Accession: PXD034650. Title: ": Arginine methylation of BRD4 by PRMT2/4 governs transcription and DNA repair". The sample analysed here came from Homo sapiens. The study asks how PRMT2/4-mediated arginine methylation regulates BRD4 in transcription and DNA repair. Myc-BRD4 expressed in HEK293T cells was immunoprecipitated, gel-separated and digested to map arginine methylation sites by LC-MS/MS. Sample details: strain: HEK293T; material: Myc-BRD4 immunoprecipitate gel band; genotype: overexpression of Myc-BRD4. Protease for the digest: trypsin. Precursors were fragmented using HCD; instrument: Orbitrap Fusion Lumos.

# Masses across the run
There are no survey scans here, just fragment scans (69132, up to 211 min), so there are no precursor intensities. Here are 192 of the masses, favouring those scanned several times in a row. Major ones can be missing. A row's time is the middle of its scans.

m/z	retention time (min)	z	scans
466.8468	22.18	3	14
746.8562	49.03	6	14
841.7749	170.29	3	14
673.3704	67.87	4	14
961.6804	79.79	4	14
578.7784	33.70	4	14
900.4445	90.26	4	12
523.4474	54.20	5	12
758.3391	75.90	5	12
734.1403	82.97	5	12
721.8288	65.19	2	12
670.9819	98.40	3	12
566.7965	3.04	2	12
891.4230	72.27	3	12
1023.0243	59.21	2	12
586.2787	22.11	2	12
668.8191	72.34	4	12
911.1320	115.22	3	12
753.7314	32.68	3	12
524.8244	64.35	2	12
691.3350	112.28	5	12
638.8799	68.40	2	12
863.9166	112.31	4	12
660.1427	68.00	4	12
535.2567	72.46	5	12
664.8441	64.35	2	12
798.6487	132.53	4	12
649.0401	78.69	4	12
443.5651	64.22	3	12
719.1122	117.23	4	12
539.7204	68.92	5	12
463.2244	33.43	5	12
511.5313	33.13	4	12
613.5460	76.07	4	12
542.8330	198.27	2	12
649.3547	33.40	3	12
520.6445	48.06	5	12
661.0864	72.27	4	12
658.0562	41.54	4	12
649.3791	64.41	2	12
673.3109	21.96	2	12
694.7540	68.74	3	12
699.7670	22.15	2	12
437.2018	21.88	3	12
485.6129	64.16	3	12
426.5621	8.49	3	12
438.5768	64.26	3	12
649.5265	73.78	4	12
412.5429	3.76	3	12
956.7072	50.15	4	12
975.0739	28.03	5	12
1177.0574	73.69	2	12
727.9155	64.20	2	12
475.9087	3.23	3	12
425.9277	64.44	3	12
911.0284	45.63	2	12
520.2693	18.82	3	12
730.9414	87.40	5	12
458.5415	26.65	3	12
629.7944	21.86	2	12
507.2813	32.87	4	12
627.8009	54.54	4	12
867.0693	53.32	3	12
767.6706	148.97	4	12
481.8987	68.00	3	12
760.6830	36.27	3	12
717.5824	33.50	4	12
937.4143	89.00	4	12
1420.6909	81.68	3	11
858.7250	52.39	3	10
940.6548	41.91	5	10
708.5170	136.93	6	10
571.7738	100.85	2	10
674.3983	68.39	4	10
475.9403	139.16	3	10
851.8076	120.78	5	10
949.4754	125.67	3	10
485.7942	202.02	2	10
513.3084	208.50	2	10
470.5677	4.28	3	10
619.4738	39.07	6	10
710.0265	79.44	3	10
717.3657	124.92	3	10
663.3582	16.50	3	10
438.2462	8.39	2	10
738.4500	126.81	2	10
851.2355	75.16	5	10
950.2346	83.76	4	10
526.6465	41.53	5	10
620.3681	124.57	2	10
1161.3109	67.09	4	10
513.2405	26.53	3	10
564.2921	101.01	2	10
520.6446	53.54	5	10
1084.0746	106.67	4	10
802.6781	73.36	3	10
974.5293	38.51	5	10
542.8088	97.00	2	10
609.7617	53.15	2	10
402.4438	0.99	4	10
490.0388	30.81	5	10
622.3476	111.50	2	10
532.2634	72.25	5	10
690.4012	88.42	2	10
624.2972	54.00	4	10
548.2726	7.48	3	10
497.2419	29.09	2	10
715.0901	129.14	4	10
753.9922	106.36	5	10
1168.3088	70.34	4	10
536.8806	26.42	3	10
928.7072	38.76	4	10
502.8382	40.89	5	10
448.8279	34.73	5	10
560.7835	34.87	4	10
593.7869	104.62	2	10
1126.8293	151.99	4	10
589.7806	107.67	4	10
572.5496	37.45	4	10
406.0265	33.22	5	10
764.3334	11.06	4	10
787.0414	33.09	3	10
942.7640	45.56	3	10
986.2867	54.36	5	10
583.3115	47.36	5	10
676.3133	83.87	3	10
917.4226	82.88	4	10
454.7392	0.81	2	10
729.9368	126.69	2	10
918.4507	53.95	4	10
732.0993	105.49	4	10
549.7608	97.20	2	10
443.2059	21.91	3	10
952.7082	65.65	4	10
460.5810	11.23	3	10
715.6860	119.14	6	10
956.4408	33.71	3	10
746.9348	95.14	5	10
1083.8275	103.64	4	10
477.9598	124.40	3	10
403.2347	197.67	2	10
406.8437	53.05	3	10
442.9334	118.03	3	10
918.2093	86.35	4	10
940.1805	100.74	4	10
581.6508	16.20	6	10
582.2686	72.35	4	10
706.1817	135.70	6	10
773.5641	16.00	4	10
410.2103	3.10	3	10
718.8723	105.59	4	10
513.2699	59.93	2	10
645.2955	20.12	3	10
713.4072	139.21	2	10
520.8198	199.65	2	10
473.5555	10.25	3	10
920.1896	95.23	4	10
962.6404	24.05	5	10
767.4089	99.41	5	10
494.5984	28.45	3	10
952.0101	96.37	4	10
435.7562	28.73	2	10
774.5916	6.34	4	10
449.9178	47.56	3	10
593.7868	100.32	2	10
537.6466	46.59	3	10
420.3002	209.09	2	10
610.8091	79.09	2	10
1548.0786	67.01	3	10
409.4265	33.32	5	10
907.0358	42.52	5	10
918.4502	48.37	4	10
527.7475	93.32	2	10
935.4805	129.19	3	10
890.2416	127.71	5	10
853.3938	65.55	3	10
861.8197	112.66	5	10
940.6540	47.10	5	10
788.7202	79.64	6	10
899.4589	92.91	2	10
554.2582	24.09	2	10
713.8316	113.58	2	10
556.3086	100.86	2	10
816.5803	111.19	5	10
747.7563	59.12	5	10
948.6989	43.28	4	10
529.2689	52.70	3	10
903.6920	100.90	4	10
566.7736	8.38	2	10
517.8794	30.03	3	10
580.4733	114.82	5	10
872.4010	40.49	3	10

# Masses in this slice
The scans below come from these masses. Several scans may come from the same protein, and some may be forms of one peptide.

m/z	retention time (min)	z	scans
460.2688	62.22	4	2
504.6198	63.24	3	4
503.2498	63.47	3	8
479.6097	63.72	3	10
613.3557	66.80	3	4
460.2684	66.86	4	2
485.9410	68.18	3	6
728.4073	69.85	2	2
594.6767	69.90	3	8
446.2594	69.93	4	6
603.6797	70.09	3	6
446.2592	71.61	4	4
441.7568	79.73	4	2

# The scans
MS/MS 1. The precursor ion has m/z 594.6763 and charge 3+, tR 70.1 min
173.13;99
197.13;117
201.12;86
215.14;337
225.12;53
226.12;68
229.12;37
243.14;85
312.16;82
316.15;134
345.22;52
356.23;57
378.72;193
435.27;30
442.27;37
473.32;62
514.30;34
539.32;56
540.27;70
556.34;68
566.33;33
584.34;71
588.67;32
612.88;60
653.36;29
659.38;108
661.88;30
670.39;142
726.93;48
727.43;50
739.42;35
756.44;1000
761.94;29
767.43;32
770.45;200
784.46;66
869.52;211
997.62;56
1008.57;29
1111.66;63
Peaks accounted for:
345.22: y3 +LGR
473.32: y4 +K
659.38: y6 +GE
756.44: y7 +P
378.72: y7++
869.52: y8 +L
435.27: y8++
997.62: y9 +K
1111.66: y10 +N
556.34: y10++
612.88: y11++ +I
670.39: y12++ +D
726.93: y13++ +L
770.45: y14++ +S
739.42: y7-NH3
661.88: y12-NH3++
761.94: y14-NH3++
225.12: b2-H2O
312.16: b3-H2O
540.27: b5-H2O
1008.57: b9-H2O
767.43: b14-NH3++
215.14: a2
588.67: p-H2O+++
173.13: internal LS-CO
201.12: internal LS
229.12: internal LD
316.15: internal SLD
356.23: internal INK
727.43: y13++ isotope
Proposed peptide: Q[Deamidated]LSLDINKLPGEKLGR
How sure: 0.99
Alternative assignments: n/a

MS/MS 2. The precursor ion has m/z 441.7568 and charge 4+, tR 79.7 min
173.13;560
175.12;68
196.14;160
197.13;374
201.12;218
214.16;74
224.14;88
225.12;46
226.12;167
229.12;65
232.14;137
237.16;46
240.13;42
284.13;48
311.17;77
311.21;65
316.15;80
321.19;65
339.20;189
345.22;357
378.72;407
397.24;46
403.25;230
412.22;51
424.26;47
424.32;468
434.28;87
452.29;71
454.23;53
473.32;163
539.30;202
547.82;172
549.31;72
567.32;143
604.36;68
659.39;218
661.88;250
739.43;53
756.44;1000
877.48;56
Against scan 1, this peptide measures about 18.01 Da lighter. The peaks in common include scan 1's y3, y4, y6, y7 and y7++.
Peaks accounted for:
175.12: y1 +R
232.14: y2 +G
345.22: y3 +L
473.32: y4 +K
237.16: y4++
659.39: y6 +GE
756.44: y7 +P
378.72: y7++
225.12: b2 +[Gln->pyro-Glu]-QL
321.19: y6-H2O++
547.82: y10-NH3++
604.36: y11-NH3++
661.88: y12-NH3++
877.48: b8-H2O
197.13: a2
173.13: internal LS-CO
201.12: internal LS
229.12: internal LD
284.13: internal PGE
316.15: internal SLD
412.22: internal PGEK
Proposed peptide: [Gln->pyro-Glu]-QLSLDINKLPGEKLGR
How sure: 0.90
Alternative assignments: n/a

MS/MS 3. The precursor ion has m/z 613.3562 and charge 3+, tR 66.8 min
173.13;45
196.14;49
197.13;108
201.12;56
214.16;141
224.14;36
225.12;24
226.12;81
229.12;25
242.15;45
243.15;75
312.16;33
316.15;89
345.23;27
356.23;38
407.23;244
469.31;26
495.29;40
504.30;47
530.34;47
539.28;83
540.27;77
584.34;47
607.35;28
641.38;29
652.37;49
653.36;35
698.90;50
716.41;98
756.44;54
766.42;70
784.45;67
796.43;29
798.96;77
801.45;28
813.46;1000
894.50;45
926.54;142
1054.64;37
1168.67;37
Peaks accounted for:
345.23: y3 +LGR
530.34: y4 +K[Carbamidomethyl]
716.41: y6 +GE
813.46: y7 +P
407.23: y7++
926.54: y8 +L
1054.64: y9 +K
1168.67: y10 +N
641.38: y11++ +I
698.90: y12++ +D
798.96: y14++ +SL
242.15: b2 +QL
796.43: y7-NH3
224.14: b2-H2O
225.12: b2-NH3
312.16: b3-NH3
539.28: b5-H2O
652.37: b6-H2O
894.50: b8-H2O
504.30: b9-H2O++
214.16: a2
607.35: p-H2O+++
173.13: internal LS-CO
201.12: internal LS
229.12: internal LD
243.15: internal NK
316.15: internal SLD
356.23: internal INK
469.31: internal INKL
Proposed peptide: QLSLDINKLPGEK[Carbamidomethyl]LGR
How sure: 0.85
Alternative assignments: another sequence or form (confidence 0.15)

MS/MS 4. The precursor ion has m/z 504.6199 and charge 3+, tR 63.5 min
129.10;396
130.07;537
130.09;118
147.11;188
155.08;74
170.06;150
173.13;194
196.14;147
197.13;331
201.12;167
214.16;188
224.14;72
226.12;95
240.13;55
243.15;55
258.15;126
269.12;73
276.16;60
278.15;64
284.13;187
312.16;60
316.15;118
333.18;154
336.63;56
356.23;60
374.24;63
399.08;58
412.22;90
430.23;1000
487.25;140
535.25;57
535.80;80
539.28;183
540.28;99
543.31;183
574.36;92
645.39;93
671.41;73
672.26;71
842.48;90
Peaks accounted for:
147.11: y1 +K
276.16: y2 +E
333.18: y3 +G
430.23: y4 +P
543.31: y5 +L
842.48: y7 +NK[Carbamidomethyl]
535.80: y9++ +DI
129.10: y1-H2O
130.09: y1-NH3
258.15: y2-H2O
316.15: y3-NH3
412.22: y4-H2O
224.14: b2-H2O
312.16: b3-NH3
539.28: b5-H2O
214.16: a2
155.08: internal PG
173.13: internal LS-CO
201.12: internal LS
284.13: internal PGE
Proposed peptide: QLSLDINK[Carbamidomethyl]LPGEK
How sure: 0.50
Alternative assignments: another sequence or form (confidence 0.50)

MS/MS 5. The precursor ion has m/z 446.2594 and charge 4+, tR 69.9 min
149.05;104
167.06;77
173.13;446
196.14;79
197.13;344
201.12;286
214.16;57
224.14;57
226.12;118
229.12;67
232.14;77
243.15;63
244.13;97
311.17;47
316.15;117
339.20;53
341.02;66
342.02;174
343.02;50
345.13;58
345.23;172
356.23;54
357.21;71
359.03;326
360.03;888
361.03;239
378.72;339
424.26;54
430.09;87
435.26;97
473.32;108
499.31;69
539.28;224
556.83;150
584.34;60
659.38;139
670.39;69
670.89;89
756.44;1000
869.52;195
The same neutral mass as scan 1, in a different charge state and at about the same time. A modification may sit on another residue here, which would move the fragments between the two sites. The peaks in common include scan 1's y3, y4, y6, y7, y7++, y8 and y8++.
Peaks accounted for:
232.14: y2 +GR
345.23: y3 +L
473.32: y4 +K
659.38: y6 +GE
756.44: y7 +P
378.72: y7++
869.52: y8 +L
435.26: y8++
499.31: y9++ +K
556.83: y10++ +N[Deamidated]
670.89: y12++ +DI
224.14: b2-H2O
311.17: b3-H2O
424.26: b4-H2O
539.28: b5-H2O
214.16: a2
173.13: internal LS-CO
201.12: internal LS
229.12: internal LD
244.13: internal N[Deamidated]K
316.15: internal SLD
357.21: internal IN[Deamidated]K
Proposed peptide: QLSLDIN[Deamidated]KLPGEKLGR
How sure: 0.99
Alternative assignments: n/a

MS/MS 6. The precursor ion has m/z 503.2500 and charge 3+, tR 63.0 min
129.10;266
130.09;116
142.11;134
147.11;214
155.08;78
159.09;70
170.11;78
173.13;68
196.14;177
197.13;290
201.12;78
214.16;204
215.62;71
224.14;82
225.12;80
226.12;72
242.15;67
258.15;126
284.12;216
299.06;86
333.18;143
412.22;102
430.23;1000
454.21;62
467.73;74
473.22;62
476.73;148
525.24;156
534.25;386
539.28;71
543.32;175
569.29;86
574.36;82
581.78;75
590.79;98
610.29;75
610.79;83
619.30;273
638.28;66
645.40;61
Peaks accounted for:
147.11: y1 +K
333.18: y3 +GE
430.23: y4 +P
215.62: y4++
543.32: y5 +L
242.15: b2 +QL
129.10: y1-H2O
130.09: y1-NH3
258.15: y2-H2O
412.22: y4-H2O
224.14: b2-H2O
225.12: b2-NH3
214.16: a2
155.08: internal PG
173.13: internal LS-CO
201.12: internal LS
284.12: internal PGE
Proposed peptide: QLSLDINKLPGEK plus an iron(III) ion in place of three protons (+52.911 Da), site not determined
How sure: 0.40
Alternative assignments: another sequence or form (confidence 0.60)

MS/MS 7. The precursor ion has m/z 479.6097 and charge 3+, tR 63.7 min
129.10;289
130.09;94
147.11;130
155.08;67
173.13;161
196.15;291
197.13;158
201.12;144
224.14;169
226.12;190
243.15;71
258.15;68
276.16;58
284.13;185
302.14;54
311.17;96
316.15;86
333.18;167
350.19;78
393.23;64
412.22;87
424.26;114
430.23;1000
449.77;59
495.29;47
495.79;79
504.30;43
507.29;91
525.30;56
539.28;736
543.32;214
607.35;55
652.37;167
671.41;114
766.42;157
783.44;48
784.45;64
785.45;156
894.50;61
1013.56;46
Peaks accounted for:
147.11: y1 +K
276.16: y2 +E
333.18: y3 +G
430.23: y4 +P
543.32: y5 +L
671.41: y6 +K
785.45: y7 +N
393.23: y7++
449.77: y8++ +I
1013.56: y9 +D
507.29: y9++
311.17: b3 +QLS[Dehydrated]
424.26: b4 +L
539.28: b5 +D
652.37: b6 +I
766.42: b7 +N
894.50: b8 +K
504.30: b9++ +L
129.10: y1-H2O
130.09: y1-NH3
258.15: y2-H2O
316.15: y3-NH3
412.22: y4-H2O
525.30: y5-H2O
224.14: b2-H2O
495.29: b9-H2O++
495.79: b9-NH3++
155.08: internal PG
243.15: internal NK
284.13: internal PGE
Proposed peptide: QLS[Dehydrated]LDINKLPGEK
How sure: 0.55
Alternative assignments: another sequence or form (confidence 0.45)

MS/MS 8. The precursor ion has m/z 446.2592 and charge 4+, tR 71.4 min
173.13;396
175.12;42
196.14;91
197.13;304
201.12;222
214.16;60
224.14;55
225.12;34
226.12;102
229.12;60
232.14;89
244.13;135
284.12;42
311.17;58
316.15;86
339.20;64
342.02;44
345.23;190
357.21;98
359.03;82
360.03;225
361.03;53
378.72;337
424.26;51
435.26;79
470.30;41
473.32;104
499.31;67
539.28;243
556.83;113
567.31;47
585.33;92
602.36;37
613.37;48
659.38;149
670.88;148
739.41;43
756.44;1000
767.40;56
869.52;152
The same neutral mass as scan 1, in a different charge state. A modification may sit on another residue here, which would move the fragments between the two sites. Recurring here: that scan's y3, y4, y6, y7, y7++, y8 and y8++.
Peaks accounted for:
175.12: y1 +R
232.14: y2 +G
345.23: y3 +L
473.32: y4 +K
602.36: y5 +E
659.38: y6 +G
756.44: y7 +P
378.72: y7++
869.52: y8 +L
435.26: y8++
499.31: y9++ +K
556.83: y10++ +N[Deamidated]
613.37: y11++ +I
670.88: y12++ +D
739.41: y7-NH3
224.14: b2-H2O
225.12: b2-NH3
311.17: b3-H2O
424.26: b4-H2O
539.28: b5-H2O
767.40: b7-H2O
214.16: a2
173.13: internal LS-CO
201.12: internal LS
229.12: internal LD
244.13: internal N[Deamidated]K
284.12: internal PGE
316.15: internal SLD
357.21: internal IN[Deamidated]K
470.30: internal IN[Deamidated]KL
Proposed peptide: QLSLDIN[Deamidated]KLPGEKLGR
How sure: 0.99
Alternative assignments: n/a

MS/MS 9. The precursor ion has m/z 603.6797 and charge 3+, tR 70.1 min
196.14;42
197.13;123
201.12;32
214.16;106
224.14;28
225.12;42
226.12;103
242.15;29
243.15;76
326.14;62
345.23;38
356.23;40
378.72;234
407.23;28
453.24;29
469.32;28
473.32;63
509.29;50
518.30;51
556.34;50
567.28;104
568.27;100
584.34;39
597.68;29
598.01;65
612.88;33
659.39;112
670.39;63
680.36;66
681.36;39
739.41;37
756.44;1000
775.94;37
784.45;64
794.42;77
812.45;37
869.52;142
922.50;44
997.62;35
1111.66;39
Against scan 3, the neutral mass is about 29.03 Da lighter. Shared peaks include that scan's b2 and y3. Shifted by that mass, divided by the ion's charge: that scan's y14++ to 784.45.
Peaks accounted for:
345.23: y3 +LGR
473.32: y4 +K
659.39: y6 +GE
756.44: y7 +P
378.72: y7++
869.52: y8 +L
997.62: y9 +K
1111.66: y10 +N
556.34: y10++
612.88: y11++ +I
670.39: y12++ +D
784.45: y14++ +S[Formyl]L
242.15: b2 +QL
739.41: y7-NH3
775.94: y14-NH3++
224.14: b2-H2O
225.12: b2-NH3
567.28: b5-H2O
568.27: b5-NH3
680.36: b6-H2O
922.50: b8-H2O
518.30: b9-H2O++
214.16: a2
597.68: p-H2O+++
598.01: p-NH3+++
243.15: internal NK
356.23: internal INK
469.32: internal INKL
Proposed peptide: QLS[Formyl]LDINKLPGEKLGR
How sure: 0.90
Alternative assignments: n/a

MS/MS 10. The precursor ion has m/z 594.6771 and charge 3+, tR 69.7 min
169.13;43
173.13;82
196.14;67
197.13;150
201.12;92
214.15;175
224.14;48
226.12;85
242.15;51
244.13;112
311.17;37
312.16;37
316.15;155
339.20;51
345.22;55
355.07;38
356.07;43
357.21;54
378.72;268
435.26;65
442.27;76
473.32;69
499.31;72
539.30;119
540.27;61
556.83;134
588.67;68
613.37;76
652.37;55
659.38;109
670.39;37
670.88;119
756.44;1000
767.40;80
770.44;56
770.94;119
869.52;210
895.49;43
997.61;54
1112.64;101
Same neutral mass as scan 5, in a different charge state and at about the same time. Recurring here: scan 5's y6, y7, y7++, y8, y8++, y9++, y10++ and y12++.
Peaks accounted for:
473.32: y4
659.38: y6 +GE
756.44: y7 +P
378.72: y7++
869.52: y8 +L
435.26: y8++
997.61: y9 +K
499.31: y9++
1112.64: y10 +N[Deamidated]
556.83: y10++
613.37: y11++ +I
670.88: y12++ +D
770.94: y14++ +SL
242.15: b2 +QL
442.27: b4 +SL
224.14: b2-H2O
311.17: b3-H2O
312.16: b3-NH3
652.37: b6-H2O
895.49: b8-H2O
214.15: a2
588.67: p-H2O+++
173.13: internal LS-CO
201.12: internal LS
244.13: internal N[Deamidated]K
316.15: internal SLD
357.21: internal IN[Deamidated]K
Proposed peptide: QLSLDIN[Deamidated]KLPGEKLGR
How sure: 0.99
Alternative assignments: n/a

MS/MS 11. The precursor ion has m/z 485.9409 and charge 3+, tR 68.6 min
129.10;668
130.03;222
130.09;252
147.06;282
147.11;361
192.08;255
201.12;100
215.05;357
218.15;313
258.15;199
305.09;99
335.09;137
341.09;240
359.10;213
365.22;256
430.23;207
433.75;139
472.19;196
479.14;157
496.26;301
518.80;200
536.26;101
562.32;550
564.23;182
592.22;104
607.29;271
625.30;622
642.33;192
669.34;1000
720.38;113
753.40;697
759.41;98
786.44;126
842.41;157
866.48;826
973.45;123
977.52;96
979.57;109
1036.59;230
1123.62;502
Compared with scan 10, this peptide measures about 326.21 Da lighter. Shifted by that mass: scan 10's y4 to 147.11 (y1 here), y7 to 430.23 (y4 here), y10 to 786.44 (y7 here).
Peaks accounted for:
147.11: y1 +K
430.23: y4 +PGE
786.44: y7 +N[Deamidated]KL
1123.62: b10
562.32: b10++
129.10: y1-H2O
130.09: y1-NH3
258.15: y2-H2O
Proposed peptide: QLSLDIN[Deamidated]KLPGEK
How sure: 0.70
Alternative assignments: another sequence or form (confidence 0.30)

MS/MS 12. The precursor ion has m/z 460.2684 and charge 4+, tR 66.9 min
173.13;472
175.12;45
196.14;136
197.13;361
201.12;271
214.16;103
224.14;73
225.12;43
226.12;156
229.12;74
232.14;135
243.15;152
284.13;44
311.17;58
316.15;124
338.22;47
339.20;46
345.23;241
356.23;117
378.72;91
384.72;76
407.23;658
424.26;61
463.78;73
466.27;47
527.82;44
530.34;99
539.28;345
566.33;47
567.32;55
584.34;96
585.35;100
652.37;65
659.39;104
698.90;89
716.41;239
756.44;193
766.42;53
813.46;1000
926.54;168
The same neutral mass as scan 3, at another charge and at about the same time. The peaks in common include that scan's y3, y4, y6, y7, y7++, y8 and y12++.
Peaks accounted for:
175.12: y1 +R
232.14: y2 +G
345.23: y3 +L
530.34: y4 +K[Carbamidomethyl]
659.39: y5 +E
716.41: y6 +G
813.46: y7 +P
407.23: y7++
926.54: y8 +L
463.78: y8++
527.82: y9++ +K
698.90: y12++ +DIN
466.27: y12+++
224.14: b2-H2O
225.12: b2-NH3
311.17: b3-H2O
424.26: b4-H2O
539.28: b5-H2O
652.37: b6-H2O
766.42: b7-H2O
214.16: a2
173.13: internal LS-CO
201.12: internal LS
229.12: internal LD
243.15: internal NK
284.13: internal PGE
316.15: internal SLD
356.23: internal INK
Proposed peptide: QLSLDINKLPGEK[Carbamidomethyl]LGR
How sure: 0.85
Alternative assignments: another sequence or form (confidence 0.15)

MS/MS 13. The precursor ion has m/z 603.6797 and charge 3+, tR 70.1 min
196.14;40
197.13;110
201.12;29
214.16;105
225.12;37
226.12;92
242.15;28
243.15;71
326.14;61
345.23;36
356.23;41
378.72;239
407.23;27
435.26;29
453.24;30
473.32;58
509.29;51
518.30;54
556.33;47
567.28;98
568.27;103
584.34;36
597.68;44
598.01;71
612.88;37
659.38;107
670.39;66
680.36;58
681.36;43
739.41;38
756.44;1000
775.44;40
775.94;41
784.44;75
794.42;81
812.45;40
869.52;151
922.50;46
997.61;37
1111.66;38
Same precursor as scan 9 and at about the same time. Shared peaks include that scan's y7++, y8, y9, y10, y10++, y11++, y12++ and y14++.
Peaks accounted for:
345.23: y3 +LGR
473.32: y4 +K
659.38: y6 +GE
756.44: y7 +P
378.72: y7++
869.52: y8 +L
435.26: y8++
997.61: y9 +K
1111.66: y10 +N
556.33: y10++
612.88: y11++ +I
670.39: y12++ +D
784.44: y14++ +S[Formyl]L
242.15: b2 +QL
739.41: y7-NH3
775.44: y14-H2O++
775.94: y14-NH3++
225.12: b2-NH3
567.28: b5-H2O
568.27: b5-NH3
680.36: b6-H2O
922.50: b8-H2O
518.30: b9-H2O++
214.16: a2
597.68: p-H2O+++
598.01: p-NH3+++
243.15: internal NK
356.23: internal INK
Proposed peptide: QLS[Formyl]LDINKLPGEKLGR
How sure: 0.90
Alternative assignments: n/a

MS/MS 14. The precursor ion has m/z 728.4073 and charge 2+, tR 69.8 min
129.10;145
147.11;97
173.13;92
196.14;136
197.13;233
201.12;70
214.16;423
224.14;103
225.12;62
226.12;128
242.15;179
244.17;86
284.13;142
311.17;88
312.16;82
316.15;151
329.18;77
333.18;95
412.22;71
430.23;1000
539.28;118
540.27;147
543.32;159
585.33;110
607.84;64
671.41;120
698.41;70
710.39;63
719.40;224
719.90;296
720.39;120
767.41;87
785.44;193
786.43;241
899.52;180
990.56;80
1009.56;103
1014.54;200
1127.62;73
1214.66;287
Relative to scan 1, this peptide measures about 326.21 Da lighter. Shifted by that mass: scan 1's y4 to 147.11 (y1 here), y6 to 333.18 (y3 here), y7 to 430.23 (y4 here), y8 to 543.32 (y5 here), y9 to 671.41 (y6 here).
Peaks accounted for:
147.11: y1 +K
333.18: y3 +GE
430.23: y4 +P
543.32: y5 +L
671.41: y6 +K
786.43: y7 +N[Deamidated]
899.52: y8 +I
1014.54: y9 +D
1127.62: y10 +L
1214.66: y11 +S
607.84: y11++
242.15: b2 +QL
329.18: b3 +S
129.10: y1-H2O
316.15: y3-NH3
412.22: y4-H2O
224.14: b2-H2O
225.12: b2-NH3
311.17: b3-H2O
312.16: b3-NH3
539.28: b5-H2O
540.27: b5-NH3
1009.56: b9-NH3
214.16: a2
719.40: p-H2O++
719.90: p-NH3++
173.13: internal LS-CO
201.12: internal LS
284.13: internal PGE
Proposed peptide: QLSLDIN[Deamidated]KLPGEK
How sure: 0.98
Alternative assignments: n/a

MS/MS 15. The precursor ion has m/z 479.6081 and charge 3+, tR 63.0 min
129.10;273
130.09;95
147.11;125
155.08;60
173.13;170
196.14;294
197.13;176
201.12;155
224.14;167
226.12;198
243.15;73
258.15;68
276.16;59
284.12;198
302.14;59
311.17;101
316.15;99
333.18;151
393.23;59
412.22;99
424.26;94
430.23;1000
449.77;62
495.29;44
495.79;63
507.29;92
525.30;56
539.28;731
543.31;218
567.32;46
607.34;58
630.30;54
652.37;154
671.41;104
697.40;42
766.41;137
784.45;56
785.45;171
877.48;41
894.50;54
Relative to scan 14, this peptide measures about 19.00 Da lighter. The peaks in common include scan 14's y1, y3, y4, y5 and y6.
Peaks accounted for:
147.11: y1 +K
276.16: y2 +E
333.18: y3 +G
430.23: y4 +P
543.31: y5 +L
671.41: y6 +K
785.45: y7 +N
393.23: y7++
449.77: y8++ +I
507.29: y9++ +D
311.17: b3 +QLS[Dehydrated]
424.26: b4 +L
539.28: b5 +D
652.37: b6 +I
766.41: b7 +N
894.50: b8 +K
129.10: y1-H2O
130.09: y1-NH3
258.15: y2-H2O
316.15: y3-NH3
412.22: y4-H2O
525.30: y5-H2O
224.14: b2-H2O
877.48: b8-NH3
495.29: b9-H2O++
495.79: b9-NH3++
155.08: internal PG
243.15: internal NK
284.12: internal PGE
Proposed peptide: QLS[Dehydrated]LDINKLPGEK
How sure: 0.50
Alternative assignments: QLSLD[Dehydrated]INKLPGEK (confidence 0.05); another sequence or form (confidence 0.45)

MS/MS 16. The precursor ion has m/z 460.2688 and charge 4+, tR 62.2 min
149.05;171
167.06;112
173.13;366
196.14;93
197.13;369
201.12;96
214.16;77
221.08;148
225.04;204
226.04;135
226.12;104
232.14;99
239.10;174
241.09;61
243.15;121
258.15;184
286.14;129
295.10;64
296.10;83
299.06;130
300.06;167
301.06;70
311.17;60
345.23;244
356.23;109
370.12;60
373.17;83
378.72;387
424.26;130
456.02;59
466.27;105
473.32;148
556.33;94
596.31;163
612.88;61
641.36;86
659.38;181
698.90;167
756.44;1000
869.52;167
The same precursor as scan 12, but 5 min earlier. A modification may sit on another residue here, which would move the fragments between the two sites. Recurring here: scan 12's y2, y3, y12++ and y12+++.
Peaks accounted for:
232.14: y2 +GR
345.23: y3 +L
473.32: y4 +K
659.38: y6 +GE
756.44: y7 +P
378.72: y7++
869.52: y8 +L
556.33: y10++ +NK
612.88: y11++ +I
698.90: y12++ +D[Carbamidomethyl]
466.27: y12+++
311.17: b3-H2O
424.26: b4-H2O
596.31: b5-H2O
214.16: a2
456.02: p-NH3++++
173.13: internal LS-CO
201.12: internal LS
243.15: internal NK
258.15: internal EK
286.14: internal LD[Carbamidomethyl]
356.23: internal INK
373.17: internal SLD[Carbamidomethyl]
Proposed peptide: QLSLD[Carbamidomethyl]INKLPGEKLGR
How sure: 0.90
Alternative assignments: n/a

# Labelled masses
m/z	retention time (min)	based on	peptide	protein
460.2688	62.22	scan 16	QLSLD[Carbamidomethyl]INKLPGEKLGR	BRD4 (or a close relative)
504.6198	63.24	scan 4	QLSLDINK[Carbamidomethyl]LPGEK (uncertain)	BRD4 (or a close relative), if the peptide is right
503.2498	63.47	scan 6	QLSLDINKLPGEK, carrying an iron(III) ion in place of three protons (+52.911 Da) at an undetermined site (only a guess)	BRD4 (or a close relative), if the peptide is right
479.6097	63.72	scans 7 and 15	QLS[Dehydrated]LDINKLPGEK (uncertain)	BRD4 (or a close relative), if the peptide is right
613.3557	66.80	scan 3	QLSLDINKLPGEK[Carbamidomethyl]LGR	BRD4 (or a close relative)
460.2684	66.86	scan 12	QLSLDINKLPGEK[Carbamidomethyl]LGR	BRD4 (or a close relative)
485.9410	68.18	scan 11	QLSLDIN[Deamidated]KLPGEK (uncertain)	BRD4 (or a close relative), if the peptide is right
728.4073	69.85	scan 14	QLSLDIN[Deamidated]KLPGEK	BRD4 (or a close relative)
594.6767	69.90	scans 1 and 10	QLSLDIN[Deamidated]KLPGEKLGR	BRD4 (or a close relative)
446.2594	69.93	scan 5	QLSLDIN[Deamidated]KLPGEKLGR	BRD4 (or a close relative)
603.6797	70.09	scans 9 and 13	QLS[Formyl]LDINKLPGEKLGR	BRD4 (or a close relative)
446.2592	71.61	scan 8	QLSLDIN[Deamidated]KLPGEKLGR	BRD4 (or a close relative)
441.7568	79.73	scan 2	[Gln->pyro-Glu]-QLSLDINKLPGEKLGR	BRD4 (or a close relative)

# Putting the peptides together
- Scans 1, 2, 3, 5, 8, 9, 10, 12, 13, 14 and 16: 2 peptides of Bromodomain-containing protein 4 (BRD4, O60885). These scans cover residues 617-632 of its 1362 residues. Each could also come from a close relative. Scans 4, 6, 7, 11 and 15 may belong here too.